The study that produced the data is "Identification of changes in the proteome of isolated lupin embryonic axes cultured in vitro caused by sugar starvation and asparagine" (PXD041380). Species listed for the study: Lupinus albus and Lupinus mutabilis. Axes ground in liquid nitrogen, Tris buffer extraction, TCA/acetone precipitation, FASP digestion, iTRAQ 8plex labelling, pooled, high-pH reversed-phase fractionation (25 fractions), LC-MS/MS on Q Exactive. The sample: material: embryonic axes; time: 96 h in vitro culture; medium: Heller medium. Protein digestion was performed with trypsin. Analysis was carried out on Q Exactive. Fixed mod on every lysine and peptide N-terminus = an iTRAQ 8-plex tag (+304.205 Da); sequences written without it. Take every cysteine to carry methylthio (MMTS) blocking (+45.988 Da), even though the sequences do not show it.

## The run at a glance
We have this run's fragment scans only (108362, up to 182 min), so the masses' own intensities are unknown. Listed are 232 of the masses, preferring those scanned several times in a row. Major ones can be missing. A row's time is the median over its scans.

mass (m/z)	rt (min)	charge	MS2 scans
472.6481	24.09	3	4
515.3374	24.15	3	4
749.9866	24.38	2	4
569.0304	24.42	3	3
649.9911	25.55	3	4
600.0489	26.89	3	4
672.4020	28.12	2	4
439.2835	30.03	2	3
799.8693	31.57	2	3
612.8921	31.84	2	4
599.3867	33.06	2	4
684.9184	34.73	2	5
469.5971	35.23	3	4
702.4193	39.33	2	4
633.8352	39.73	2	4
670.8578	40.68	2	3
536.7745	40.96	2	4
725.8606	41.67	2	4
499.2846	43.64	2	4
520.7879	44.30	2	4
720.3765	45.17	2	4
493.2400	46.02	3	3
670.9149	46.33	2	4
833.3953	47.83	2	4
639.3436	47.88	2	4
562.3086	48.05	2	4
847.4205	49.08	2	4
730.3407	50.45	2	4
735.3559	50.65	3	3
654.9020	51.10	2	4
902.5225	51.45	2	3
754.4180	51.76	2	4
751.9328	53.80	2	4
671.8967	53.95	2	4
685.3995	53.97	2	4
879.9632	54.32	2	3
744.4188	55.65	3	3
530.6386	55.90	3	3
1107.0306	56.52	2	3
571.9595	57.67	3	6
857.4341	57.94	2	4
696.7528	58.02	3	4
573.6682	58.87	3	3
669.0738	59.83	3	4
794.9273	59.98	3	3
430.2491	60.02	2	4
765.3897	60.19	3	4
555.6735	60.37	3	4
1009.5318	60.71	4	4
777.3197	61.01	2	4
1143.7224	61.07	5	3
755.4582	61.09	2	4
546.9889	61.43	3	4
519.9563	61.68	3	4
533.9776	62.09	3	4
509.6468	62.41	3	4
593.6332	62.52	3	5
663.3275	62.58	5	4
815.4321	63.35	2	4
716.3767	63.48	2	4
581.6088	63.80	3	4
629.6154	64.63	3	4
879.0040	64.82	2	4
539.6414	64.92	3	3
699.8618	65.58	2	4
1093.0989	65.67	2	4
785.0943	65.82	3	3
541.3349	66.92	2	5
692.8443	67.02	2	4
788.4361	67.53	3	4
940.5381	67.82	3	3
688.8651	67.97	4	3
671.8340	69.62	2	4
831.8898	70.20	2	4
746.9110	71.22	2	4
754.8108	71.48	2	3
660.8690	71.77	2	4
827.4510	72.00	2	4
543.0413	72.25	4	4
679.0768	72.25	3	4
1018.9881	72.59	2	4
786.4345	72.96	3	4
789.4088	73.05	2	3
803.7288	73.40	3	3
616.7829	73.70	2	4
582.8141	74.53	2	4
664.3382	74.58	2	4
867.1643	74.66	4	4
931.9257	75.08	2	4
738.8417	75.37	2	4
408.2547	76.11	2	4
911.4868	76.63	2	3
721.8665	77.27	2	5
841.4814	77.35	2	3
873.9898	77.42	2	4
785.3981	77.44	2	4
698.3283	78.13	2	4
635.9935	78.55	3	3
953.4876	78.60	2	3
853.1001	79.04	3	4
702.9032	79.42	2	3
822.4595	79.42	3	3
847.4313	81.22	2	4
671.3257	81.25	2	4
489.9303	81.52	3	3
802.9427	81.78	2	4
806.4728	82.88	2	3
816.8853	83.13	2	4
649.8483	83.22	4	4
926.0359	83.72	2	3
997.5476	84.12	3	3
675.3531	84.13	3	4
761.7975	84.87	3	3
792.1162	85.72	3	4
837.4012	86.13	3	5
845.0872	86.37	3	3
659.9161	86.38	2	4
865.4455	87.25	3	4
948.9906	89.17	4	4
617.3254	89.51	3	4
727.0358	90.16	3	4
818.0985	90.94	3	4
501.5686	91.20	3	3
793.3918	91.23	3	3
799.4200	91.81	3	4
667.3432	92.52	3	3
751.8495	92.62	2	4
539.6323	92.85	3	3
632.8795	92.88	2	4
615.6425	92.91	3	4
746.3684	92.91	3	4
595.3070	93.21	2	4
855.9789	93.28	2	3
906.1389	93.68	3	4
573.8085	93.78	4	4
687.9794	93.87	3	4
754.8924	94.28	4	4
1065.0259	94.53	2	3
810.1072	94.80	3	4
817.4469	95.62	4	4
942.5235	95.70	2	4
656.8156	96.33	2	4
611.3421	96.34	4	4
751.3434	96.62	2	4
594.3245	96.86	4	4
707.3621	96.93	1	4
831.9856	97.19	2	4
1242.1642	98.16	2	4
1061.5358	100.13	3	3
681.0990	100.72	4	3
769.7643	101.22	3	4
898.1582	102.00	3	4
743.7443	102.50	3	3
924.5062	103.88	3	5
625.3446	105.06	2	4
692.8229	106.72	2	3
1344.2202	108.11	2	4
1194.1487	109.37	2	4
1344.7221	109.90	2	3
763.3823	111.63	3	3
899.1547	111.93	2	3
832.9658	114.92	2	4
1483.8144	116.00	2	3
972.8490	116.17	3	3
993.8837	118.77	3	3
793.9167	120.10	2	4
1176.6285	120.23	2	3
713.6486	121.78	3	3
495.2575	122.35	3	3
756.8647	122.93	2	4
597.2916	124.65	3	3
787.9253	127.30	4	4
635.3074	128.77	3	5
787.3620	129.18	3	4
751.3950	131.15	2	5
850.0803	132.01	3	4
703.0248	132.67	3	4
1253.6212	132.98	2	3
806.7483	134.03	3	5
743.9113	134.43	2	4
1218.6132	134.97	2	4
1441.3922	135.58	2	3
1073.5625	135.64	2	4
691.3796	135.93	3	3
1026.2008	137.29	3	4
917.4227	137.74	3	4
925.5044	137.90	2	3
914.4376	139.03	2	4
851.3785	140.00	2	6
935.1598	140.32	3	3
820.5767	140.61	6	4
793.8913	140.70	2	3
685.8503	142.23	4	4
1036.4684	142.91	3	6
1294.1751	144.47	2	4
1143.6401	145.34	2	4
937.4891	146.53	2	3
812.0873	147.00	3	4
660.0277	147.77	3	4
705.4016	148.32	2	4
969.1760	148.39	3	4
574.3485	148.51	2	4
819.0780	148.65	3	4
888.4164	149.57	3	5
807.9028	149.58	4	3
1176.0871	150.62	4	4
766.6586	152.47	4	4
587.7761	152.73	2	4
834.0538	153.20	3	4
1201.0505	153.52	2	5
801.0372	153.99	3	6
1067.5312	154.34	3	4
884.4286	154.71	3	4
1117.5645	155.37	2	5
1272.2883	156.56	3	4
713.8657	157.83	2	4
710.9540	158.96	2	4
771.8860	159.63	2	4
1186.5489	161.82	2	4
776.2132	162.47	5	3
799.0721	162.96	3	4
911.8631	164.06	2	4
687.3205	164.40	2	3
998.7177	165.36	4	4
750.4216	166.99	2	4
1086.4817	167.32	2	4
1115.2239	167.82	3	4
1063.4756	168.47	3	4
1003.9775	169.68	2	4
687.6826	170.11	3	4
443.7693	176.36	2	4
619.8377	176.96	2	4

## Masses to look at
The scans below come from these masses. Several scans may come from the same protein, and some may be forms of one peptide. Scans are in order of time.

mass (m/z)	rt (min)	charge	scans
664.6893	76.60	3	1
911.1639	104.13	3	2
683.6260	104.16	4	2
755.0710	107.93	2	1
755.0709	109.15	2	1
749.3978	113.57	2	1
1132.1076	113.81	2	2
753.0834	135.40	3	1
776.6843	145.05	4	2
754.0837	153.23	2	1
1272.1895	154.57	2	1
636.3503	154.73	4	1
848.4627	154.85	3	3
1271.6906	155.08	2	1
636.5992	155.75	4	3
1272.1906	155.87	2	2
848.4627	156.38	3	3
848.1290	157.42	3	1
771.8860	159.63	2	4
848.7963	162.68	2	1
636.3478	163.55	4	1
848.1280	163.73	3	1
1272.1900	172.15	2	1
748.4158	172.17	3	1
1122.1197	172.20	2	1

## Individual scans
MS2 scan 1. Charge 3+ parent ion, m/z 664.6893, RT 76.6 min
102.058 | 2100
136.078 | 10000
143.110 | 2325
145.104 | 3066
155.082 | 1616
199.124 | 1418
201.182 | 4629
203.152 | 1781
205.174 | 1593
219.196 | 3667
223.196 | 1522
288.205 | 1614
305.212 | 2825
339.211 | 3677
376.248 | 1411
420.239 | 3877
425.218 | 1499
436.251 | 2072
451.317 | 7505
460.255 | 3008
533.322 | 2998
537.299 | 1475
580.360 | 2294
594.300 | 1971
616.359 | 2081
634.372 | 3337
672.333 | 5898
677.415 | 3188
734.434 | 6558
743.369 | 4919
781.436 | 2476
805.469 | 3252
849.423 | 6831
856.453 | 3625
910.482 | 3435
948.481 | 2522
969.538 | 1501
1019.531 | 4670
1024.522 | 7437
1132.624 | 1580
Best candidate: DITFENYAGPEK (very strong, 99%)
Interpreted peaks: 136.08 = Imm-Y, 155.08 = internal-GP, 305.21 = intact tag, 339.21 = y3++, 420.24 = b1+, 451.32 = y1+, 533.32 = b2+, 580.36 = y2+, 616.36 = b3-H2O+, 634.37 = b3+, 677.42 = y3+, 734.43 = y4+, 781.44 = b4+, 805.47 = y5+, 910.48 = b5+, 1024.52 = b6+

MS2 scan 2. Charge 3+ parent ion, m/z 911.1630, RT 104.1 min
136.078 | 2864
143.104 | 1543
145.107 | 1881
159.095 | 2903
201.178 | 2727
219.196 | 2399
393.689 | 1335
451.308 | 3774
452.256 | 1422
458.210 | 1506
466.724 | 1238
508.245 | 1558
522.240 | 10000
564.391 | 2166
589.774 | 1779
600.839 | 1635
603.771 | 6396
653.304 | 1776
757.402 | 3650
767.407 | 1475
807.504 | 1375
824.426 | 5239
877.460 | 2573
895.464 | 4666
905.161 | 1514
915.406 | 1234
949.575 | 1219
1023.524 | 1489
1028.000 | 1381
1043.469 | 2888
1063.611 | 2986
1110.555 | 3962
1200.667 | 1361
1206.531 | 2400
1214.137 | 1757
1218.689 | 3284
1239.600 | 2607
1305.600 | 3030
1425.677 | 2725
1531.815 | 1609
Best candidate: FIIEAANHPTDPEADEILK (strong, 90%)
Interpreted peaks: 600.84 = b8++, 757.40 = b11++, 905.16 = precursor-H2O+++, 949.58 = b6+, 1028.00 = b16++, 1063.61 = b7+, 1200.67 = b8+, 1218.69 = y8+, 1531.82 = y11+

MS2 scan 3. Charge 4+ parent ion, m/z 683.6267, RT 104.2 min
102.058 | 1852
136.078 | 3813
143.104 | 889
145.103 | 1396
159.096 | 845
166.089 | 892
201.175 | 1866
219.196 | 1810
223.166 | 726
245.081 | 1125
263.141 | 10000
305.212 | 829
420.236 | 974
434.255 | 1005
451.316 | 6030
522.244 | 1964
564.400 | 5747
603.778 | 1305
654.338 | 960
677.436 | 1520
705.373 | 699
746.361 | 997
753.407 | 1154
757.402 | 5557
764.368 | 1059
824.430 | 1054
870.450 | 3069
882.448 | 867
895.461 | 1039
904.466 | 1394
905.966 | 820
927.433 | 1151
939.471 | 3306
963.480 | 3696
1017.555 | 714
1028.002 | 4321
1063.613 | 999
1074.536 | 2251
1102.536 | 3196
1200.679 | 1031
Same neutral mass as scan 2, at another charge and at about the same time. Shared peaks include that scan's b7+, b8+, b11++ and b16++.
Best candidate: FIIEAANHPTDPEADEILK (very strong, 99%)
Interpreted peaks: 305.21 = intact tag, 451.32 = y1+, 564.40 = y2+, 757.40 = b11++, 870.45 = b13++, 905.97 = b14++, 963.48 = b15++, 1028.00 = b16++, 1063.61 = b7+, 1200.68 = b8+

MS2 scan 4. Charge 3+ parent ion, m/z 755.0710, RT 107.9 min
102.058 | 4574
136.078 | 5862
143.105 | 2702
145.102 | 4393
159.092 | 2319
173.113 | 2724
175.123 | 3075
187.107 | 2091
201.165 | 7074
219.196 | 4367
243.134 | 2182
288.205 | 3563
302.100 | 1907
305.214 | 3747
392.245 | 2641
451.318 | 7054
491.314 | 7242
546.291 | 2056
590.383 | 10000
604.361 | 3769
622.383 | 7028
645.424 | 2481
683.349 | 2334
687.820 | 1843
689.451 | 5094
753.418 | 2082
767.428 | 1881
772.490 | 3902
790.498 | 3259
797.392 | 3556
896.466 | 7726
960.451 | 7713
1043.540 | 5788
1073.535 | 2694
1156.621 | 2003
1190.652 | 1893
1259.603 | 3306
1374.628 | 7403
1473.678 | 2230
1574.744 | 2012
Best candidate: GIEYEFLEENLGNK (strong, 95%)
Interpreted peaks: 136.08 = Imm-Y, 305.21 = intact tag, 451.32 = y1+, 604.36 = b3+, 622.38 = y3+, 767.43 = b4+, 896.47 = b5+, 1043.54 = b6+, 1156.62 = b7+
Likely also present: SVVVTVNGEIYNHEELR, 3+, precursor 754.74. Ions: 288.21 = y2+, 491.31 = b2+, 546.29 = y4+, 590.38 = b3+, 683.35 = y5+, 689.45 = b4+, 790.50 = b5+, 797.39 = y6+, 960.45 = y7+, 1073.54 = y8+, 1259.60 = y10+

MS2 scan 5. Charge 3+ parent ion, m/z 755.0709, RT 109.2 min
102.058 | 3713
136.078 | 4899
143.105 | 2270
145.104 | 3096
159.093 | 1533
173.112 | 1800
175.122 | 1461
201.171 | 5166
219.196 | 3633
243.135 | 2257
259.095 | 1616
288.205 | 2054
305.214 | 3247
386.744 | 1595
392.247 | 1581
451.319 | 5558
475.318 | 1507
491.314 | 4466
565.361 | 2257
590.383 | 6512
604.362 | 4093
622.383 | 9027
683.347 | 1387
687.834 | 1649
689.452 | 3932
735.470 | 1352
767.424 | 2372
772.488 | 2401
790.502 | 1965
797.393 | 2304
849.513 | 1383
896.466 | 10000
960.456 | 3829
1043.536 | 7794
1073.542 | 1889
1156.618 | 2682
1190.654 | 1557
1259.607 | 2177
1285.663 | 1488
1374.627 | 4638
The same precursor as scan 4. Recurring here: that scan's b3+, b4+, b5+, b6+, b7+, y1+ and y3+.
Best candidate: GIEYEFLEENLGNK (very strong, 99%)
Interpreted peaks: 136.08 = Imm-Y, 243.14 = internal-IE, 259.10 = internal-EE, 305.21 = intact tag, 451.32 = y1+, 475.32 = b2+, 565.36 = y2+, 604.36 = b3+, 622.38 = y3+, 735.47 = y4+, 767.42 = b4+, 849.51 = y5+, 896.47 = b5+, 1043.54 = b6+, 1156.62 = b7+, 1285.66 = b8+

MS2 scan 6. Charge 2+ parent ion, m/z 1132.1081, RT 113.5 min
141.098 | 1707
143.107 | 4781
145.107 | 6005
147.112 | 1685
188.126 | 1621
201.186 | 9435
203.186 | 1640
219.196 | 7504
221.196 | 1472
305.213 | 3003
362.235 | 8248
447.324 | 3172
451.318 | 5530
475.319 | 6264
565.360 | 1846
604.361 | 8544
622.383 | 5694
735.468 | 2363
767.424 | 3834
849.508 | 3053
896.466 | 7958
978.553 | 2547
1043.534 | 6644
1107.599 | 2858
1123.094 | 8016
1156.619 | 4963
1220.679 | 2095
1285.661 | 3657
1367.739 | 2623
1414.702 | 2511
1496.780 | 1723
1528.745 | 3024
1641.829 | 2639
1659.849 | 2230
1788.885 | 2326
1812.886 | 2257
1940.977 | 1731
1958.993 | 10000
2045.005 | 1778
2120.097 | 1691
Same neutral mass as scan 4, at another charge, but 6 min later. Shared peaks include scan 4's b3+, b4+, b5+, b6+, b7+, y1+ and y3+.
Best candidate: GIEYEFLEENLGNK (very strong, 99%)
Interpreted peaks: 305.21 = intact tag, 362.24 = b1+, 447.32 = a2+, 451.32 = y1+, 475.32 = b2+, 565.36 = y2+, 604.36 = b3+, 622.38 = y3+, 735.47 = y4+, 767.42 = b4+, 849.51 = y5+, 896.47 = b5+, 978.55 = y6+, 1043.53 = b6+, 1107.60 = y7+, 1123.09 = precursor-H2O++, 1156.62 = b7+, 1220.68 = y8+, 1285.66 = b8+, 1367.74 = y9+, 1414.70 = b9+, 1496.78 = y10+, 1528.75 = b10+, 1641.83 = b11+, 1659.85 = y11+, 1788.89 = y12+, 1812.89 = b13+

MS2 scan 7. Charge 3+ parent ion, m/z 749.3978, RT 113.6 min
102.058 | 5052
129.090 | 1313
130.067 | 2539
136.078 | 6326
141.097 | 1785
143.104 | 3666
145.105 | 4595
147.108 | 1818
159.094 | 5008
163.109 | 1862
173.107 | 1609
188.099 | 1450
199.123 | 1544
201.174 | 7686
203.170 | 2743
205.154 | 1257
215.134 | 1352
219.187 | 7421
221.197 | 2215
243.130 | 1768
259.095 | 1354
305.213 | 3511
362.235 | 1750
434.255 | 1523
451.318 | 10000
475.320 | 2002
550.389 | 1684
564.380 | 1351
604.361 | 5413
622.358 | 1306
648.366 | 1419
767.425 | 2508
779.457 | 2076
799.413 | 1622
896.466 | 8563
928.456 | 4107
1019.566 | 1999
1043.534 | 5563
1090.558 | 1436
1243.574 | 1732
Best candidate: GIEYEFLEEN(-nh3)LGNK (very weak, 35%); else GIEYEFLEENLGN(-nh3)K (very weak, 35%); else something else (very weak, 30%)
Interpreted peaks (top candidate): 136.08 = Imm-Y, 305.21 = intact tag, 362.24 = b1+, 451.32 = y1+, 475.32 = b2+, 604.36 = b3+, 767.43 = b4+, 896.47 = b5+, 1043.53 = b6+

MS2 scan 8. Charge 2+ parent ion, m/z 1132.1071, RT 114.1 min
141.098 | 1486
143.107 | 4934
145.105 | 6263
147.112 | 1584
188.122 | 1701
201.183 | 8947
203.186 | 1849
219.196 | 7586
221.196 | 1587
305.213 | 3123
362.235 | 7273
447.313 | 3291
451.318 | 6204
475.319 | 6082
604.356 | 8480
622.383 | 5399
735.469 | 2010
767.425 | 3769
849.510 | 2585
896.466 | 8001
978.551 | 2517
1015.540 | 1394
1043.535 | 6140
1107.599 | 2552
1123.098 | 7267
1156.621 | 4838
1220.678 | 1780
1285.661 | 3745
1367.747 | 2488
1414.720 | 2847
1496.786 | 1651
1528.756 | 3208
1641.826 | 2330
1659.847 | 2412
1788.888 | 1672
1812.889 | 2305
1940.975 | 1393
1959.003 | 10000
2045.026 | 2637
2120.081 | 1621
The same precursor as scan 6. Recurring here: that scan's y5+, y6+, y7+, y8+, y9+, y10+, y11+ and y12+.
Best candidate: GIEYEFLEENLGNK (very strong, 99%)
Interpreted peaks: 305.21 = intact tag, 362.24 = b1+, 451.32 = y1+, 475.32 = b2+, 604.36 = b3+, 622.38 = y3+, 735.47 = y4+, 767.43 = b4+, 849.51 = y5+, 896.47 = b5+, 978.55 = y6+, 1015.54 = a6+, 1043.54 = b6+, 1107.60 = y7+, 1123.10 = precursor-H2O++, 1156.62 = b7+, 1220.68 = y8+, 1285.66 = b8+, 1367.75 = y9+, 1496.79 = y10+, 1528.76 = b10+, 1641.83 = b11+, 1659.85 = y11+, 1788.89 = y12+, 1812.89 = b13+

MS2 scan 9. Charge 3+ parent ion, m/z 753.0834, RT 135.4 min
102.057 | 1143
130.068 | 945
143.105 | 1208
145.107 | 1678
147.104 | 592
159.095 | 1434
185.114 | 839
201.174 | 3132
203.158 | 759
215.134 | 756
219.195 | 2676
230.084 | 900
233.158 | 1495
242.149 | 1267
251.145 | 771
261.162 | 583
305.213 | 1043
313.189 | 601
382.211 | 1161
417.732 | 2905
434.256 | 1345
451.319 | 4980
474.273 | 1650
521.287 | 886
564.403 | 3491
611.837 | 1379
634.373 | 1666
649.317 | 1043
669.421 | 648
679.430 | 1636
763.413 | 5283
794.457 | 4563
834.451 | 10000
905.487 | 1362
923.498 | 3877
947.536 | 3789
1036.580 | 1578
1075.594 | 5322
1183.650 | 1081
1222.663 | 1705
Best candidate: ESLEALQFLENDLK (very strong, 99%)
Interpreted peaks: 242.15 = internal-LQ, 261.16 = internal-FL, 305.21 = intact tag, 313.19 = internal-ALQ, 434.26 = b1+, 451.32 = y1+, 521.29 = b2+, 564.40 = y2+, 634.37 = b3+, 679.43 = y3+, 763.41 = b4+, 834.45 = b5+, 905.49 = y5-NH3+, 947.54 = b6+, 1075.59 = b7+, 1222.66 = b8+

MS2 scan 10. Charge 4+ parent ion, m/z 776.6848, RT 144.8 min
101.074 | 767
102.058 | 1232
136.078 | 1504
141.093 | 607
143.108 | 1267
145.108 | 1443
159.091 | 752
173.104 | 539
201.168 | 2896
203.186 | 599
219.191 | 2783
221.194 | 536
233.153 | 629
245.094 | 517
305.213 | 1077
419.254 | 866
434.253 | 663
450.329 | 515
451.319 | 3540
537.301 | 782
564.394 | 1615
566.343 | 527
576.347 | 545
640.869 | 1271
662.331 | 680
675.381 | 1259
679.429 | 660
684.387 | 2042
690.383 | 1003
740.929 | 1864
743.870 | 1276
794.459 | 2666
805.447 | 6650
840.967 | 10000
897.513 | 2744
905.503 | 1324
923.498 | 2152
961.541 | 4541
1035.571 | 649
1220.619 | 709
Relative to scan 9, this peptide measures about 846.48 Da heavier. The peaks in common include scan 9's b1+, y1+ and y3+.
Best candidate: EKGVEESLEALQFLENDLK (very strong, 99%)
Interpreted peaks: 305.21 = intact tag, 434.25 = b1+, 451.32 = y1+, 576.35 = b5++, 640.87 = b6++, 675.38 = b7-H2O++, 679.43 = y3+, 684.39 = b7++, 740.93 = b8++, 805.45 = b9++, 840.97 = b10++, 897.51 = b11++, 961.54 = b12++

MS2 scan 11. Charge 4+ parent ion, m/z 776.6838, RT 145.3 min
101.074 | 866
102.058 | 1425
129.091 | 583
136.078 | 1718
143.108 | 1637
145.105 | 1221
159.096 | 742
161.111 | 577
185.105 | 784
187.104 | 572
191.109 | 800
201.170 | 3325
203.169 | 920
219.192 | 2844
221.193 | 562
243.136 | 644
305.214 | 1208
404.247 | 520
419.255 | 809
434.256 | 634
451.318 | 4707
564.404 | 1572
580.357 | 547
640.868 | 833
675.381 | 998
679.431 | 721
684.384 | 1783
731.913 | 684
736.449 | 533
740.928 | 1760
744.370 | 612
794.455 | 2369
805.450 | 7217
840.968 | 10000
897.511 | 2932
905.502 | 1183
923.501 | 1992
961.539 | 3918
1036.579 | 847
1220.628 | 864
Same precursor as scan 10. Recurring here: that scan's b7++, b8++, b9++, b10++, b11++, b12++, y1+ and y3+.
Best candidate: EKGVEESLEALQFLENDLK (very strong, 99%)
Interpreted peaks: 243.14 = internal-LE, 305.21 = intact tag, 434.26 = b1+, 451.32 = y1+, 564.40 = y2+, 640.87 = b6++, 675.38 = b7-H2O++, 679.43 = y3+, 684.38 = b7++, 740.93 = b8++, 805.45 = b9++, 840.97 = b10++, 897.51 = b11++, 961.54 = b12++

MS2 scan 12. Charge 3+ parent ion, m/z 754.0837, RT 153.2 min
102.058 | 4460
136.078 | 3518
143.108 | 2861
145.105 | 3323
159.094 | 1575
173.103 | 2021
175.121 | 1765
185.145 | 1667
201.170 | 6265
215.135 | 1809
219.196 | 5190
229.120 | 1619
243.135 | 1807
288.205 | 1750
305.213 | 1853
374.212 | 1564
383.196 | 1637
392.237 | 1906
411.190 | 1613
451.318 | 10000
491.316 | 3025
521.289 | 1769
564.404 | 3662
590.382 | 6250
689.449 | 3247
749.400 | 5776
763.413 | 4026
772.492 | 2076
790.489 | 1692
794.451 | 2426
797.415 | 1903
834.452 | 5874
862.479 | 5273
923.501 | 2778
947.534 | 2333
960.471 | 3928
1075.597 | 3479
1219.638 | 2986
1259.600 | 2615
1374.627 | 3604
Best candidate: DTVEIVEELESM(ox)IK selected as M+1 (moderate, 80%); else something else (very weak, 20%)
Interpreted peaks: 305.21 = intact tag, 451.32 = y1+, 521.29 = b2+, 564.40 = y2+, 749.40 = b4+, 862.48 = b5+, 1219.64 = b8+

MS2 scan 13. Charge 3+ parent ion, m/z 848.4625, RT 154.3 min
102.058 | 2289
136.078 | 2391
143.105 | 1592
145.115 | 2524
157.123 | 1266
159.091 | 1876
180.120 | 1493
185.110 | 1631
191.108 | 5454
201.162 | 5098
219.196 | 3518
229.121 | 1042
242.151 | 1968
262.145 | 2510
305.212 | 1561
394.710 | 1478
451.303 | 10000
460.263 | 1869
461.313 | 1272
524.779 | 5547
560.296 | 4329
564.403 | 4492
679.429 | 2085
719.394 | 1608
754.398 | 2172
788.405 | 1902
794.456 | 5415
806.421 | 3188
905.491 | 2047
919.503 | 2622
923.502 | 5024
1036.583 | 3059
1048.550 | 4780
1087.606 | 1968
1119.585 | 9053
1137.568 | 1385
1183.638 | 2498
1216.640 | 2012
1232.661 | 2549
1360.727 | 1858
Best candidate: GVEESLEALQFLEN(deam)DLK (very strong, 99%)
Interpreted peaks: 229.12 = internal-VE, 242.15 = internal-LQ, 305.21 = intact tag, 564.40 = y2+, 679.43 = y3+, 719.39 = b4+, 788.41 = b5-H2O+, 794.46 = y4+, 806.42 = b5+, 905.49 = y5-H2O+, 919.50 = b6+, 923.50 = y5+, 1036.58 = y6+, 1048.55 = b7+, 1119.59 = b8+, 1232.66 = b9+, 1360.73 = b10+

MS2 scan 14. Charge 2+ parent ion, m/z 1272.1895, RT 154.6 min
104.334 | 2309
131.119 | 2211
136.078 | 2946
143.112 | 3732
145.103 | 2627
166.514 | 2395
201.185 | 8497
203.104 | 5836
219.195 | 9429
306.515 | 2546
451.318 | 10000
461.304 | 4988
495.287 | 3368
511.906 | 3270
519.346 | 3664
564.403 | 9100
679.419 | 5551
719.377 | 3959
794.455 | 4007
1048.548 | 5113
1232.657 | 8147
Same neutral mass as scan 13, at another charge and at about the same time. The peaks in common include scan 13's b4+, b7+, b9+, y2+, y3+ and y4+.
Best candidate: GVEESLEALQFLEN(deam)DLK (strong, 90%)
Interpreted peaks: 451.32 = y1+, 461.30 = b2+, 564.40 = y2+, 679.42 = y3+, 719.38 = b4+, 794.46 = y4+, 1048.55 = b7+, 1232.66 = b9+

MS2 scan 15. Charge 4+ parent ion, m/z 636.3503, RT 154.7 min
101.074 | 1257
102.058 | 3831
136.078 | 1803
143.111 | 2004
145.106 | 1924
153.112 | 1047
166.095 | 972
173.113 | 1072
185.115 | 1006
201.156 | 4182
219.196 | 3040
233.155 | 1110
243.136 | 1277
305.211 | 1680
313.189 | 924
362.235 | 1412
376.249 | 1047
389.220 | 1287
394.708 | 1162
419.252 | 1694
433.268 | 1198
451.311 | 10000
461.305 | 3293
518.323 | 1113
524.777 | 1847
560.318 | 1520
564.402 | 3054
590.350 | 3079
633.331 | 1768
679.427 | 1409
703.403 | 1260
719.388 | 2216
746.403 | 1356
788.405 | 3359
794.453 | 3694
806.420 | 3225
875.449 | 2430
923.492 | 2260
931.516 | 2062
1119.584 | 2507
Compared with scan 14, the neutral mass is about 0.99 Da lighter. The peaks in common include that scan's b2+, b4+, y2+ and y3+.
Best candidate: GVEESLEALQFLENDLK (very strong, 99%)
Interpreted peaks: 243.14 = internal-LE, 305.21 = intact tag, 313.19 = internal-ALQ, 362.24 = b1+, 389.22 = internal-LQF, 461.31 = b2+, 564.40 = y2+, 590.35 = b3+, 679.43 = y3+, 703.40 = y9-H2O++, 719.39 = b4+, 788.41 = b5-H2O+, 806.42 = b5+, 1119.58 = b8+

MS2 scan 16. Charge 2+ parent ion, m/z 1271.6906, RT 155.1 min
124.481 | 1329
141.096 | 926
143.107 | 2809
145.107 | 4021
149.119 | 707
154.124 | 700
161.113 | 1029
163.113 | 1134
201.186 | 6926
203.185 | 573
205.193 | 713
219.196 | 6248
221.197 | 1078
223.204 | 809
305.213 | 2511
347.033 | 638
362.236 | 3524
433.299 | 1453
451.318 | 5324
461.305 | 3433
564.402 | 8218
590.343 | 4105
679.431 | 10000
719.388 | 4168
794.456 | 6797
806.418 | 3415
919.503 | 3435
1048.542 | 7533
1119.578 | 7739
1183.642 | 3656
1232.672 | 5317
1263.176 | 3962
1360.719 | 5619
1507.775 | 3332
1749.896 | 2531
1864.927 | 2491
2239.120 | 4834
The same neutral mass as scan 15, in a different charge state and at about the same time. The peaks in common include scan 15's b1+, b2+, b3+, b4+, b5+, b8+, y2+ and y3+.
Best candidate: GVEESLEALQFLENDLK (very strong, 99%)
Interpreted peaks: 305.21 = intact tag, 362.24 = b1+, 451.32 = y1+, 461.31 = b2+, 564.40 = y2+, 590.34 = b3+, 679.43 = y3+, 719.39 = b4+, 806.42 = b5+, 919.50 = b6+, 1048.54 = b7+, 1119.58 = b8+, 1232.67 = b9+, 1263.18 = precursor-NH3++, 1360.72 = b10+, 1507.78 = b11+, 1749.90 = b13+

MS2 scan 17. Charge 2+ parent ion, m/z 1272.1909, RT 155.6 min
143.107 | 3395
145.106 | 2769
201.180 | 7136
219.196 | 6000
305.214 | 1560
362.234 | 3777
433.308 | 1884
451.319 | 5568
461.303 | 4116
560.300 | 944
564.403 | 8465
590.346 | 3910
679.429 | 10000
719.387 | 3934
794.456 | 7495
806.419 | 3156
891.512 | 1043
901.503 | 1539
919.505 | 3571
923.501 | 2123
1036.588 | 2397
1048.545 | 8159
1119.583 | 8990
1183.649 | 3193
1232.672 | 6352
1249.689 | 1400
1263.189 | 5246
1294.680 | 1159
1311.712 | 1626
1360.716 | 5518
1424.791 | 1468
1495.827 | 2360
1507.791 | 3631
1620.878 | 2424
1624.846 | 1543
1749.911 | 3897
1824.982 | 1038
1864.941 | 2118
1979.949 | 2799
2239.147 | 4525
Same neutral mass as scan 13, at another charge. The peaks in common include that scan's b8+, b9+, b10+, y2+, y3+, y4+, y5+ and y6+.
Best candidate: GVEESLEALQFLEN(deam)DLK (very strong, 99%)
Interpreted peaks: 305.21 = intact tag, 362.23 = b1+, 433.31 = a2+, 451.32 = y1+, 461.30 = b2+, 564.40 = y2+, 590.35 = b3+, 679.43 = y3+, 719.39 = b4+, 794.46 = y4+, 806.42 = b5+, 891.51 = a6+, 901.50 = b6-H2O+, 919.51 = b6+, 923.50 = y5+, 1036.59 = y6+, 1048.55 = b7+, 1119.58 = b8+, 1183.65 = y7+, 1232.67 = b9+, 1263.19 = precursor-H2O++, 1294.68 = y8-NH3+, 1311.71 = y8+, 1360.72 = b10+, 1424.79 = y9+, 1495.83 = y10+, 1507.79 = b11+, 1620.88 = b12+, 1749.91 = b13+, 1824.98 = y13+, 1864.94 = b14+, 1979.95 = b15+

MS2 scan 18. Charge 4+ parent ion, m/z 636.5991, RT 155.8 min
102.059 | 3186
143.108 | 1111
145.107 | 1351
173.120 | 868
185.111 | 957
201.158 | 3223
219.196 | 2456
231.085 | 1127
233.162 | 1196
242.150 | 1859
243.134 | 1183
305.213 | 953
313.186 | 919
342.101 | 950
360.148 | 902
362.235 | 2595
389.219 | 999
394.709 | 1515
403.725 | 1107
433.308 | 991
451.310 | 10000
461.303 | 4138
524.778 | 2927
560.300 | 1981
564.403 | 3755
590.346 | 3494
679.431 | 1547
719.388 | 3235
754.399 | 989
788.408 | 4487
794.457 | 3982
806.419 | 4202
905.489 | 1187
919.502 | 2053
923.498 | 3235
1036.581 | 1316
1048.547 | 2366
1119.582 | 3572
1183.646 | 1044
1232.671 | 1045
The same neutral mass as scan 17, in a different charge state and at about the same time. Shared peaks include scan 17's b8+, b9+, y2+, y3+, y4+, y5+, y6+ and y7+.
Best candidate: GVEESLEALQFLEN(deam)DLK (very strong, 99%)
Interpreted peaks: 242.15 = internal-LQ, 243.13 = internal-LE, 305.21 = intact tag, 313.19 = internal-ALQ, 362.24 = b1+, 389.22 = y4-NH3++, 433.31 = a2+, 461.30 = b2+, 564.40 = y2+, 590.35 = b3+, 679.43 = y3+, 719.39 = b4+, 788.41 = b5-H2O+, 794.46 = y4+, 806.42 = b5+, 905.49 = y5-H2O+, 919.50 = b6+, 923.50 = y5+, 1036.58 = y6+, 1048.55 = b7+, 1119.58 = b8+, 1183.65 = y7+, 1232.67 = b9+

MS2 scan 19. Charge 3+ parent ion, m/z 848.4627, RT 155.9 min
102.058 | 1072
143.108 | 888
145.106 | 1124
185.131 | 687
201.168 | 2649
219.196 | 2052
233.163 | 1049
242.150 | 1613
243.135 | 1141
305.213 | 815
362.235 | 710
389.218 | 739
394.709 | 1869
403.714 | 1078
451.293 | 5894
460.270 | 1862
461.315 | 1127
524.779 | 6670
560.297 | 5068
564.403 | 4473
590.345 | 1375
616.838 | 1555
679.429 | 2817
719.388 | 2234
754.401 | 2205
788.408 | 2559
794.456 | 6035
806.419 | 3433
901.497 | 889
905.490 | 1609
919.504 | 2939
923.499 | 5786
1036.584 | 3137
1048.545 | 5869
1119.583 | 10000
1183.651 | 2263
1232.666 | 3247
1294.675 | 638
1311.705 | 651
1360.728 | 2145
The same precursor as scan 13, but 2 min later. The peaks in common include that scan's b8+, b9+, b10+, y2+, y3+, y4+, y5+ and y6+.
Best candidate: GVEESLEALQFLEN(deam)DLK (very strong, 99%)
Interpreted peaks: 242.15 = internal-LQ, 243.14 = internal-LE, 305.21 = intact tag, 362.24 = b1+, 389.22 = y4-NH3++, 564.40 = y2+, 590.35 = b3+, 679.43 = y3+, 719.39 = b4+, 788.41 = b5-H2O+, 794.46 = y4+, 806.42 = b5+, 901.50 = b6-H2O+, 905.49 = y5-H2O+, 919.50 = b6+, 923.50 = y5+, 1036.58 = y6+, 1048.55 = b7+, 1119.58 = b8+, 1183.65 = y7+, 1232.67 = b9+, 1294.68 = y8-NH3+, 1311.71 = y8+, 1360.73 = b10+

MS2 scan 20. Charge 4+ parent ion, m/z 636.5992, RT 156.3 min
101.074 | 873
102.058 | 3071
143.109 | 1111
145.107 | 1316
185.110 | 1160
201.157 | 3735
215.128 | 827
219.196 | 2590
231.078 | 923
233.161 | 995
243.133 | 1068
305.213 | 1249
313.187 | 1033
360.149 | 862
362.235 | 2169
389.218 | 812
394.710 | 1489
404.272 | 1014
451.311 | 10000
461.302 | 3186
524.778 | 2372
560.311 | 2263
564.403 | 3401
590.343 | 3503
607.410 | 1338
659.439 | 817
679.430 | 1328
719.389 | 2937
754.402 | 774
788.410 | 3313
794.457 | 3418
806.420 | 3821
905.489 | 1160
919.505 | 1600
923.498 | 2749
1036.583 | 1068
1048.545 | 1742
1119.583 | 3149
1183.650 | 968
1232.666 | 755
The same precursor as scan 18. Shared peaks include scan 18's b8+, b9+, y2+, y3+, y4+, y5+, y6+ and y7+.
Best candidate: GVEESLEALQFLEN(deam)DLK (very strong, 99%)
Interpreted peaks: 243.13 = internal-LE, 305.21 = intact tag, 313.19 = internal-ALQ, 362.24 = b1+, 389.22 = y4-NH3++, 461.30 = b2+, 564.40 = y2+, 590.34 = b3+, 679.43 = y3+, 719.39 = b4+, 788.41 = b5-H2O+, 794.46 = y4+, 806.42 = b5+, 905.49 = y5-H2O+, 919.51 = b6+, 923.50 = y5+, 1036.58 = y6+, 1048.55 = b7+, 1119.58 = b8+, 1183.65 = y7+, 1232.67 = b9+

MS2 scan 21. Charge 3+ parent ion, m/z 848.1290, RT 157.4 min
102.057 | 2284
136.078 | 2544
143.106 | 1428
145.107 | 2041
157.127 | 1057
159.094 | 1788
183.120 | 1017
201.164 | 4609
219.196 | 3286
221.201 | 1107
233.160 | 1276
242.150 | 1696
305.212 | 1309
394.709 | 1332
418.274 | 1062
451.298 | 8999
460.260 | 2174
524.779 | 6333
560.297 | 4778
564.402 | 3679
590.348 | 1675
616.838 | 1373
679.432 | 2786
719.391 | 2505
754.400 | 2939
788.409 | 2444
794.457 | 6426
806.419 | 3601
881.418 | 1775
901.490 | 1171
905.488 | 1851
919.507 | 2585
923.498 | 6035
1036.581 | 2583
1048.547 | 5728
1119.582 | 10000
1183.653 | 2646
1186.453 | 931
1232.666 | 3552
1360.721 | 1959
The same neutral mass as scan 16, in a different charge state, but 2 min later. The peaks in common include scan 16's b5+, b6+, b7+, b8+, b9+, b10+, y2+ and y3+.
Best candidate: GVEESLEALQFLENDLK (very strong, 99%)
Interpreted peaks: 305.21 = intact tag, 564.40 = y2+, 590.35 = b3+, 679.43 = y3+, 719.39 = b4+, 788.41 = b5-H2O+, 806.42 = b5+, 901.49 = b6-H2O+, 905.49 = y5-NH3+, 919.51 = b6+, 1048.55 = b7+, 1119.58 = b8+, 1232.67 = b9+, 1360.72 = b10+

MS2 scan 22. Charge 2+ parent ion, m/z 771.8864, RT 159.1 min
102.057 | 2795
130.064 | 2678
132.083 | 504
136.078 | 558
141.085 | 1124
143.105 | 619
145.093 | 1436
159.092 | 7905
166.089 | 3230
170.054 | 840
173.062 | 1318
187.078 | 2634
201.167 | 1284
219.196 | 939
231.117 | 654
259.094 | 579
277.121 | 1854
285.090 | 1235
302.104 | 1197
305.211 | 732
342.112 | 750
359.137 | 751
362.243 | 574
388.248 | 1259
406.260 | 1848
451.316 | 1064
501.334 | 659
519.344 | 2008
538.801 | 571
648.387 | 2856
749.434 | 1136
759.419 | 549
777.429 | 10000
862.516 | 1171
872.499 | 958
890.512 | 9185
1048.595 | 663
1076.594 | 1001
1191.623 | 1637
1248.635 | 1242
Best candidate: TIEELWDGEF (very strong, 99%)
Interpreted peaks: 159.09 = Imm-W, 166.09 = y1+, 259.09 = internal-EE, 277.12 = y2-H2O+, 305.21 = intact tag, 359.14 = internal-WDG, 406.26 = b1+, 501.33 = b2-H2O+, 519.34 = b2+, 648.39 = b3+, 749.43 = a4+, 759.42 = b4-H2O+, 777.43 = b4+, 862.52 = a5+, 872.50 = b5-H2O+, 890.51 = b5+, 1048.60 = a6+, 1076.59 = b6+, 1191.62 = b7+, 1248.64 = b8+

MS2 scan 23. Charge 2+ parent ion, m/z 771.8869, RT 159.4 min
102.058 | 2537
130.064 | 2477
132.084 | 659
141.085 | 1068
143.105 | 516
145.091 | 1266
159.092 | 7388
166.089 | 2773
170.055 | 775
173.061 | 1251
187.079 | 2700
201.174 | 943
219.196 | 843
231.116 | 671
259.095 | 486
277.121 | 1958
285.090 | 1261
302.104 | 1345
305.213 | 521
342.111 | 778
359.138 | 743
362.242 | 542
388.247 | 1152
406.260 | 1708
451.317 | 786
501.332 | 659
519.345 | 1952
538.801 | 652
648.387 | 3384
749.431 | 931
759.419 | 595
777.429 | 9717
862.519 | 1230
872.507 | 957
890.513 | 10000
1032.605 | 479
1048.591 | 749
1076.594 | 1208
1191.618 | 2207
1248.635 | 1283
Same precursor as scan 22 and at about the same time. Shared peaks include that scan's b2+, b3+, b4+, b5+, b6+, b7+, b8+ and y1+.
Best candidate: TIEELWDGEF (very strong, 99%)
Interpreted peaks: 159.09 = Imm-W, 166.09 = y1+, 259.10 = internal-EE, 277.12 = y2-H2O+, 305.21 = intact tag, 359.14 = internal-WDG, 406.26 = b1+, 501.33 = b2-H2O+, 519.35 = b2+, 648.39 = b3+, 749.43 = a4+, 759.42 = b4-H2O+, 777.43 = b4+, 862.52 = a5+, 872.51 = b5-H2O+, 890.51 = b5+, 1048.59 = a6+, 1076.59 = b6+, 1191.62 = b7+, 1248.64 = b8+

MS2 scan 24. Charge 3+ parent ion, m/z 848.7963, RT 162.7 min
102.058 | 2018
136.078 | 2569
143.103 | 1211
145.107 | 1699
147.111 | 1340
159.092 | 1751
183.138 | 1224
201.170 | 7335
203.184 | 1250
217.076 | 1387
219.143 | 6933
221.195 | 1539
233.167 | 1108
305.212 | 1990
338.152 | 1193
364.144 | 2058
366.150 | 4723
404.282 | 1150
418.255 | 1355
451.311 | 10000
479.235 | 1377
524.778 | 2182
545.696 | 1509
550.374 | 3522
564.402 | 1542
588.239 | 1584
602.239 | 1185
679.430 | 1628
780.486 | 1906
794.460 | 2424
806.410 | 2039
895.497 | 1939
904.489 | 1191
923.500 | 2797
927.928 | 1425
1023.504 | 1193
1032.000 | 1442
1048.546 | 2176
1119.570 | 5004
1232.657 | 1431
Best candidate: GVEESLEALQFLEN(deam)DLK selected as M+1 (strong, 90%)
Interpreted peaks: 305.21 = intact tag, 451.31 = y1+, 564.40 = y2+, 679.43 = y3+, 794.46 = y4+, 806.41 = b5+, 904.49 = y13-NH3++, 923.50 = y5+, 1048.55 = b7+, 1119.57 = b8+, 1232.66 = b9+

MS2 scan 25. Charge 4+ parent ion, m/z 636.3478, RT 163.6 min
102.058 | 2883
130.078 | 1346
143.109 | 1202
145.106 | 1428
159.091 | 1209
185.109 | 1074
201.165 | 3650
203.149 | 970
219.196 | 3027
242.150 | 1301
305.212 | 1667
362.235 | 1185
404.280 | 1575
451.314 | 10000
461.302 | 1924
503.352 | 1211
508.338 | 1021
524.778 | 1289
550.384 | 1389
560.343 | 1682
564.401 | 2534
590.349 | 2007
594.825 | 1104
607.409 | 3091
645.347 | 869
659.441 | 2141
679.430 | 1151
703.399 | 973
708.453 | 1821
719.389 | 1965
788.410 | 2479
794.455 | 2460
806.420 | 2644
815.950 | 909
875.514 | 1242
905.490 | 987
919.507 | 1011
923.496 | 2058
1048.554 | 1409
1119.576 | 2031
Same neutral mass as scan 21, in a different charge state, but 6 min later. Recurring here: scan 21's b3+, b4+, b5+, b6+, b7+, b8+, y2+ and y3+.
Best candidate: GVEESLEALQFLENDLK (strong, 90%)
Interpreted peaks: 242.15 = internal-LQ, 305.21 = intact tag, 362.24 = b1+, 451.31 = y1+, 461.30 = b2+, 564.40 = y2+, 590.35 = b3+, 679.43 = y3+, 703.40 = y9-H2O++, 719.39 = b4+, 788.41 = b5-H2O+, 806.42 = b5+, 905.49 = y5-NH3+, 919.51 = b6+, 1048.55 = b7+, 1119.58 = b8+

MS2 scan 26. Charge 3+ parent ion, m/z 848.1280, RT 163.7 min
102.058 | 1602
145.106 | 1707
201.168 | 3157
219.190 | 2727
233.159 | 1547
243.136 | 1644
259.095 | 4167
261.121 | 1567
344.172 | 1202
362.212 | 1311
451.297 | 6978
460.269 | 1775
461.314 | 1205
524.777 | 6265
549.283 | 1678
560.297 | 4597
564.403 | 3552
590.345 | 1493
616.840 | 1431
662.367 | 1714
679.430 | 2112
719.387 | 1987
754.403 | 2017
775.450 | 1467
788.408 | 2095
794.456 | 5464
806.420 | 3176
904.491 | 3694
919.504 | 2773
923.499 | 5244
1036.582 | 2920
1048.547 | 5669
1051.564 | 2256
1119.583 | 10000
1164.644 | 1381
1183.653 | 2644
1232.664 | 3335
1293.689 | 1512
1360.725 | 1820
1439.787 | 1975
Same neutral mass as scan 25, in a different charge state and at about the same time. Shared peaks include that scan's b3+, b4+, b5+, b6+, b7+, b8+, y2+ and y3+.
Best candidate: GVEESLEALQFLENDLK (strong, 90%)
Interpreted peaks: 243.14 = internal-LE, 564.40 = y2+, 590.35 = b3+, 679.43 = y3+, 719.39 = b4+, 788.41 = b5-H2O+, 806.42 = b5+, 919.50 = b6+, 1048.55 = b7+, 1119.58 = b8+, 1232.66 = b9+, 1293.69 = y8-NH3+, 1360.73 = b10+

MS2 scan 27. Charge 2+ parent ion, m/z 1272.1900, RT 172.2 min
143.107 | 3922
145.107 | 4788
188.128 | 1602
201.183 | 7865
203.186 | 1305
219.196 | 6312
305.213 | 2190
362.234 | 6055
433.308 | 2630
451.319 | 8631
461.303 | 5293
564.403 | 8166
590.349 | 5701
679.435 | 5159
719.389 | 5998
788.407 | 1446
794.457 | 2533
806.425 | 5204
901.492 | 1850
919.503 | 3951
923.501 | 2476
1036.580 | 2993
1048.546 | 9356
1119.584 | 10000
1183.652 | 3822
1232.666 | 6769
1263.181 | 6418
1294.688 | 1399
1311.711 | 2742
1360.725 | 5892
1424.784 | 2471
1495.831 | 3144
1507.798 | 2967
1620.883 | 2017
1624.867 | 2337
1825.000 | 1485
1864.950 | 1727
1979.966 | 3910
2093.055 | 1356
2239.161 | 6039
The same neutral mass as scan 13, at another charge, but 18 min later. The peaks in common include scan 13's b8+, b9+, b10+, y2+, y3+, y4+, y5+ and y6+.
Best candidate: GVEESLEALQFLEN(deam)DLK (very strong, 99%)
Interpreted peaks: 305.21 = intact tag, 362.23 = b1+, 433.31 = a2+, 451.32 = y1+, 461.30 = b2+, 564.40 = y2+, 590.35 = b3+, 679.44 = y3+, 719.39 = b4+, 788.41 = b5-H2O+, 794.46 = y4+, 806.43 = b5+, 901.49 = b6-H2O+, 919.50 = b6+, 923.50 = y5+, 1036.58 = y6+, 1048.55 = b7+, 1119.58 = b8+, 1183.65 = y7+, 1232.67 = b9+, 1263.18 = precursor-H2O++, 1294.69 = y8-NH3+, 1311.71 = y8+, 1360.73 = b10+, 1424.78 = y9+, 1495.83 = y10+, 1507.80 = b11+, 1620.88 = b12+, 1624.87 = y11+, 1825.00 = y13+, 1864.95 = b14+, 1979.97 = b15+, 2093.06 = b16+

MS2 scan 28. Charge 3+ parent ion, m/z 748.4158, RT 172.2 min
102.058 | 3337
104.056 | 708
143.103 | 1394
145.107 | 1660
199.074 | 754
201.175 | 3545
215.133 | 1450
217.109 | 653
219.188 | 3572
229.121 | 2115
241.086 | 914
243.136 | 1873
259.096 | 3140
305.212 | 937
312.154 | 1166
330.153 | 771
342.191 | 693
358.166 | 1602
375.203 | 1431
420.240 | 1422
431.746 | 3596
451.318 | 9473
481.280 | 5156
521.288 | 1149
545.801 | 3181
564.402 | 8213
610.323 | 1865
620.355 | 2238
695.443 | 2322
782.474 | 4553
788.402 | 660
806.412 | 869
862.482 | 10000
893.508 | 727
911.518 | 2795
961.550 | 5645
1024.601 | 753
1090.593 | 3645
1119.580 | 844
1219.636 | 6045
Best candidate: DTVEIVEELESMIK (very strong, 99%)
Interpreted peaks: 229.12 = internal-VE, 243.14 = internal-EI, 305.21 = intact tag, 420.24 = b1+, 451.32 = y1+, 521.29 = b2+, 564.40 = y2+, 620.36 = b3+, 695.44 = y3+, 782.47 = y4+, 862.48 = b5+, 893.51 = y5-H2O+, 911.52 = y5+, 961.55 = b6+, 1024.60 = y6+, 1090.59 = b7+, 1219.64 = b8+

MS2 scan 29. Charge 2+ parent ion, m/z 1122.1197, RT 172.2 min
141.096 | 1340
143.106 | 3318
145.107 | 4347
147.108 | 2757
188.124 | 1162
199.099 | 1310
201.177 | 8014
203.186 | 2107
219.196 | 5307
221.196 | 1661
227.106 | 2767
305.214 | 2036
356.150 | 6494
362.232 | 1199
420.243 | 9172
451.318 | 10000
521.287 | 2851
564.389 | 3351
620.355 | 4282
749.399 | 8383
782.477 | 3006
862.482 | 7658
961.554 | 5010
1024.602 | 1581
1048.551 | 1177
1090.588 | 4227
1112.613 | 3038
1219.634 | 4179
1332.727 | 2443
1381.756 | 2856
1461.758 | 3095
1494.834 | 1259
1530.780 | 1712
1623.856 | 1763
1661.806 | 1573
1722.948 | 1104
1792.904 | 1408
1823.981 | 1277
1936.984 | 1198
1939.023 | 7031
The same neutral mass as scan 28, in a different charge state and at about the same time. The peaks in common include that scan's b3+, b5+, b6+, b7+, b8+, y1+, y4+ and y6+.
Best candidate: DTVEIVEELESMIK (very strong, 99%)
Interpreted peaks: 305.21 = intact tag, 420.24 = b1+, 451.32 = y1+, 521.29 = b2+, 620.36 = b3+, 749.40 = b4+, 782.48 = y4+, 862.48 = b5+, 961.55 = b6+, 1024.60 = y6+, 1090.59 = b7+, 1219.63 = b8+, 1332.73 = b9+, 1381.76 = y9+, 1461.76 = b10+, 1494.83 = y10+, 1530.78 = b11-H2O+, 1623.86 = y11+, 1661.81 = b12-H2O+, 1722.95 = y12+, 1792.90 = b13+, 1823.98 = y13+

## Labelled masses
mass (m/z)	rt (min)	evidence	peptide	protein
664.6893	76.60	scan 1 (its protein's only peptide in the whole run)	DITFENYAGPEK	Pectinesterase (A0A6A4NWU3) (rests on one peptide)
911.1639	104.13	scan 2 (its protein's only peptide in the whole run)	FIIEAANHPTDPEADEILK	Glutamate dehydrogenase (A0A6A4PDB5) (rests on one peptide)
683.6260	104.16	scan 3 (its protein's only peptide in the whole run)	FIIEAANHPTDPEADEILK	Glutamate dehydrogenase (A0A6A4PDB5) (rests on one peptide)
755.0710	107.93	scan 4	GIEYEFLEENLGNK	glutathione transferase (A0A6A5PFW6)
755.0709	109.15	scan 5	GIEYEFLEENLGNK	glutathione transferase (A0A6A5PFW6)
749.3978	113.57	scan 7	GIEYEFLEEN(-nh3)LGNK (only a guess)	glutathione transferase (A0A6A5PFW6), if the peptide is right
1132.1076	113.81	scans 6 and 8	GIEYEFLEENLGNK	glutathione transferase (A0A6A5PFW6)
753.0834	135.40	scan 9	ESLEALQFLENDLK	glutathione transferase (A0A6A5PFW6)
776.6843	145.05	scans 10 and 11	EKGVEESLEALQFLENDLK	glutathione transferase (A0A6A5PFW6)
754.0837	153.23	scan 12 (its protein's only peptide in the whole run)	DTVEIVEELESM(ox)IK selected as M+1 (uncertain)	Methyltransferase PMT26 (A0AAV1W7Z8), if the peptide is right (rests on one peptide)
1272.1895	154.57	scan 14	GVEESLEALQFLEN(deam)DLK	glutathione transferase (A0A6A5PFW6)
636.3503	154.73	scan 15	GVEESLEALQFLENDLK	glutathione transferase (A0A6A5PFW6)
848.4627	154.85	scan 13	GVEESLEALQFLEN(deam)DLK	glutathione transferase (A0A6A5PFW6)
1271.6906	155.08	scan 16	GVEESLEALQFLENDLK	glutathione transferase (A0A6A5PFW6)
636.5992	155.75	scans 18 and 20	GVEESLEALQFLEN(deam)DLK	glutathione transferase (A0A6A5PFW6)
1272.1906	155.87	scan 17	GVEESLEALQFLEN(deam)DLK	glutathione transferase (A0A6A5PFW6)
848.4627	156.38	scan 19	GVEESLEALQFLEN(deam)DLK	glutathione transferase (A0A6A5PFW6)
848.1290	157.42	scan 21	GVEESLEALQFLENDLK	glutathione transferase (A0A6A5PFW6)
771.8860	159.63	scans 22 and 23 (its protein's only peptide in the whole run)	TIEELWDGEF	NADP-dependent oxidoreductase domain-containing protein (A0AAV1W9W4) (rests on one peptide)
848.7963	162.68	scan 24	GVEESLEALQFLEN(deam)DLK selected as M+1	glutathione transferase (A0A6A5PFW6)
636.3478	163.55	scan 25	GVEESLEALQFLENDLK	glutathione transferase (A0A6A5PFW6)
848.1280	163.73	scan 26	GVEESLEALQFLENDLK	glutathione transferase (A0A6A5PFW6)
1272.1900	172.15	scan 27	GVEESLEALQFLEN(deam)DLK	glutathione transferase (A0A6A5PFW6)
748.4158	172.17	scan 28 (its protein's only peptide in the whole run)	DTVEIVEELESMIK	Methyltransferase PMT26 (A0AAV1W7Z8) (rests on one peptide)
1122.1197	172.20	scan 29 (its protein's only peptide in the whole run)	DTVEIVEELESMIK	Methyltransferase PMT26 (A0AAV1W7Z8) (rests on one peptide)

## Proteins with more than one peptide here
- Scans 4, 5, 6, 8, 9, 10, 11, 13, 14, 15, 16, 17, 18, 19, 20, 21, 24, 25, 26 and 27: 4 peptides of glutathione transferase (Lalb_Chr03g0042741, A0A6A5PFW6, Lupinus albus). These scans cover residues 30-43 and 125-143 of its 224 residues. Scan 7 may belong here too.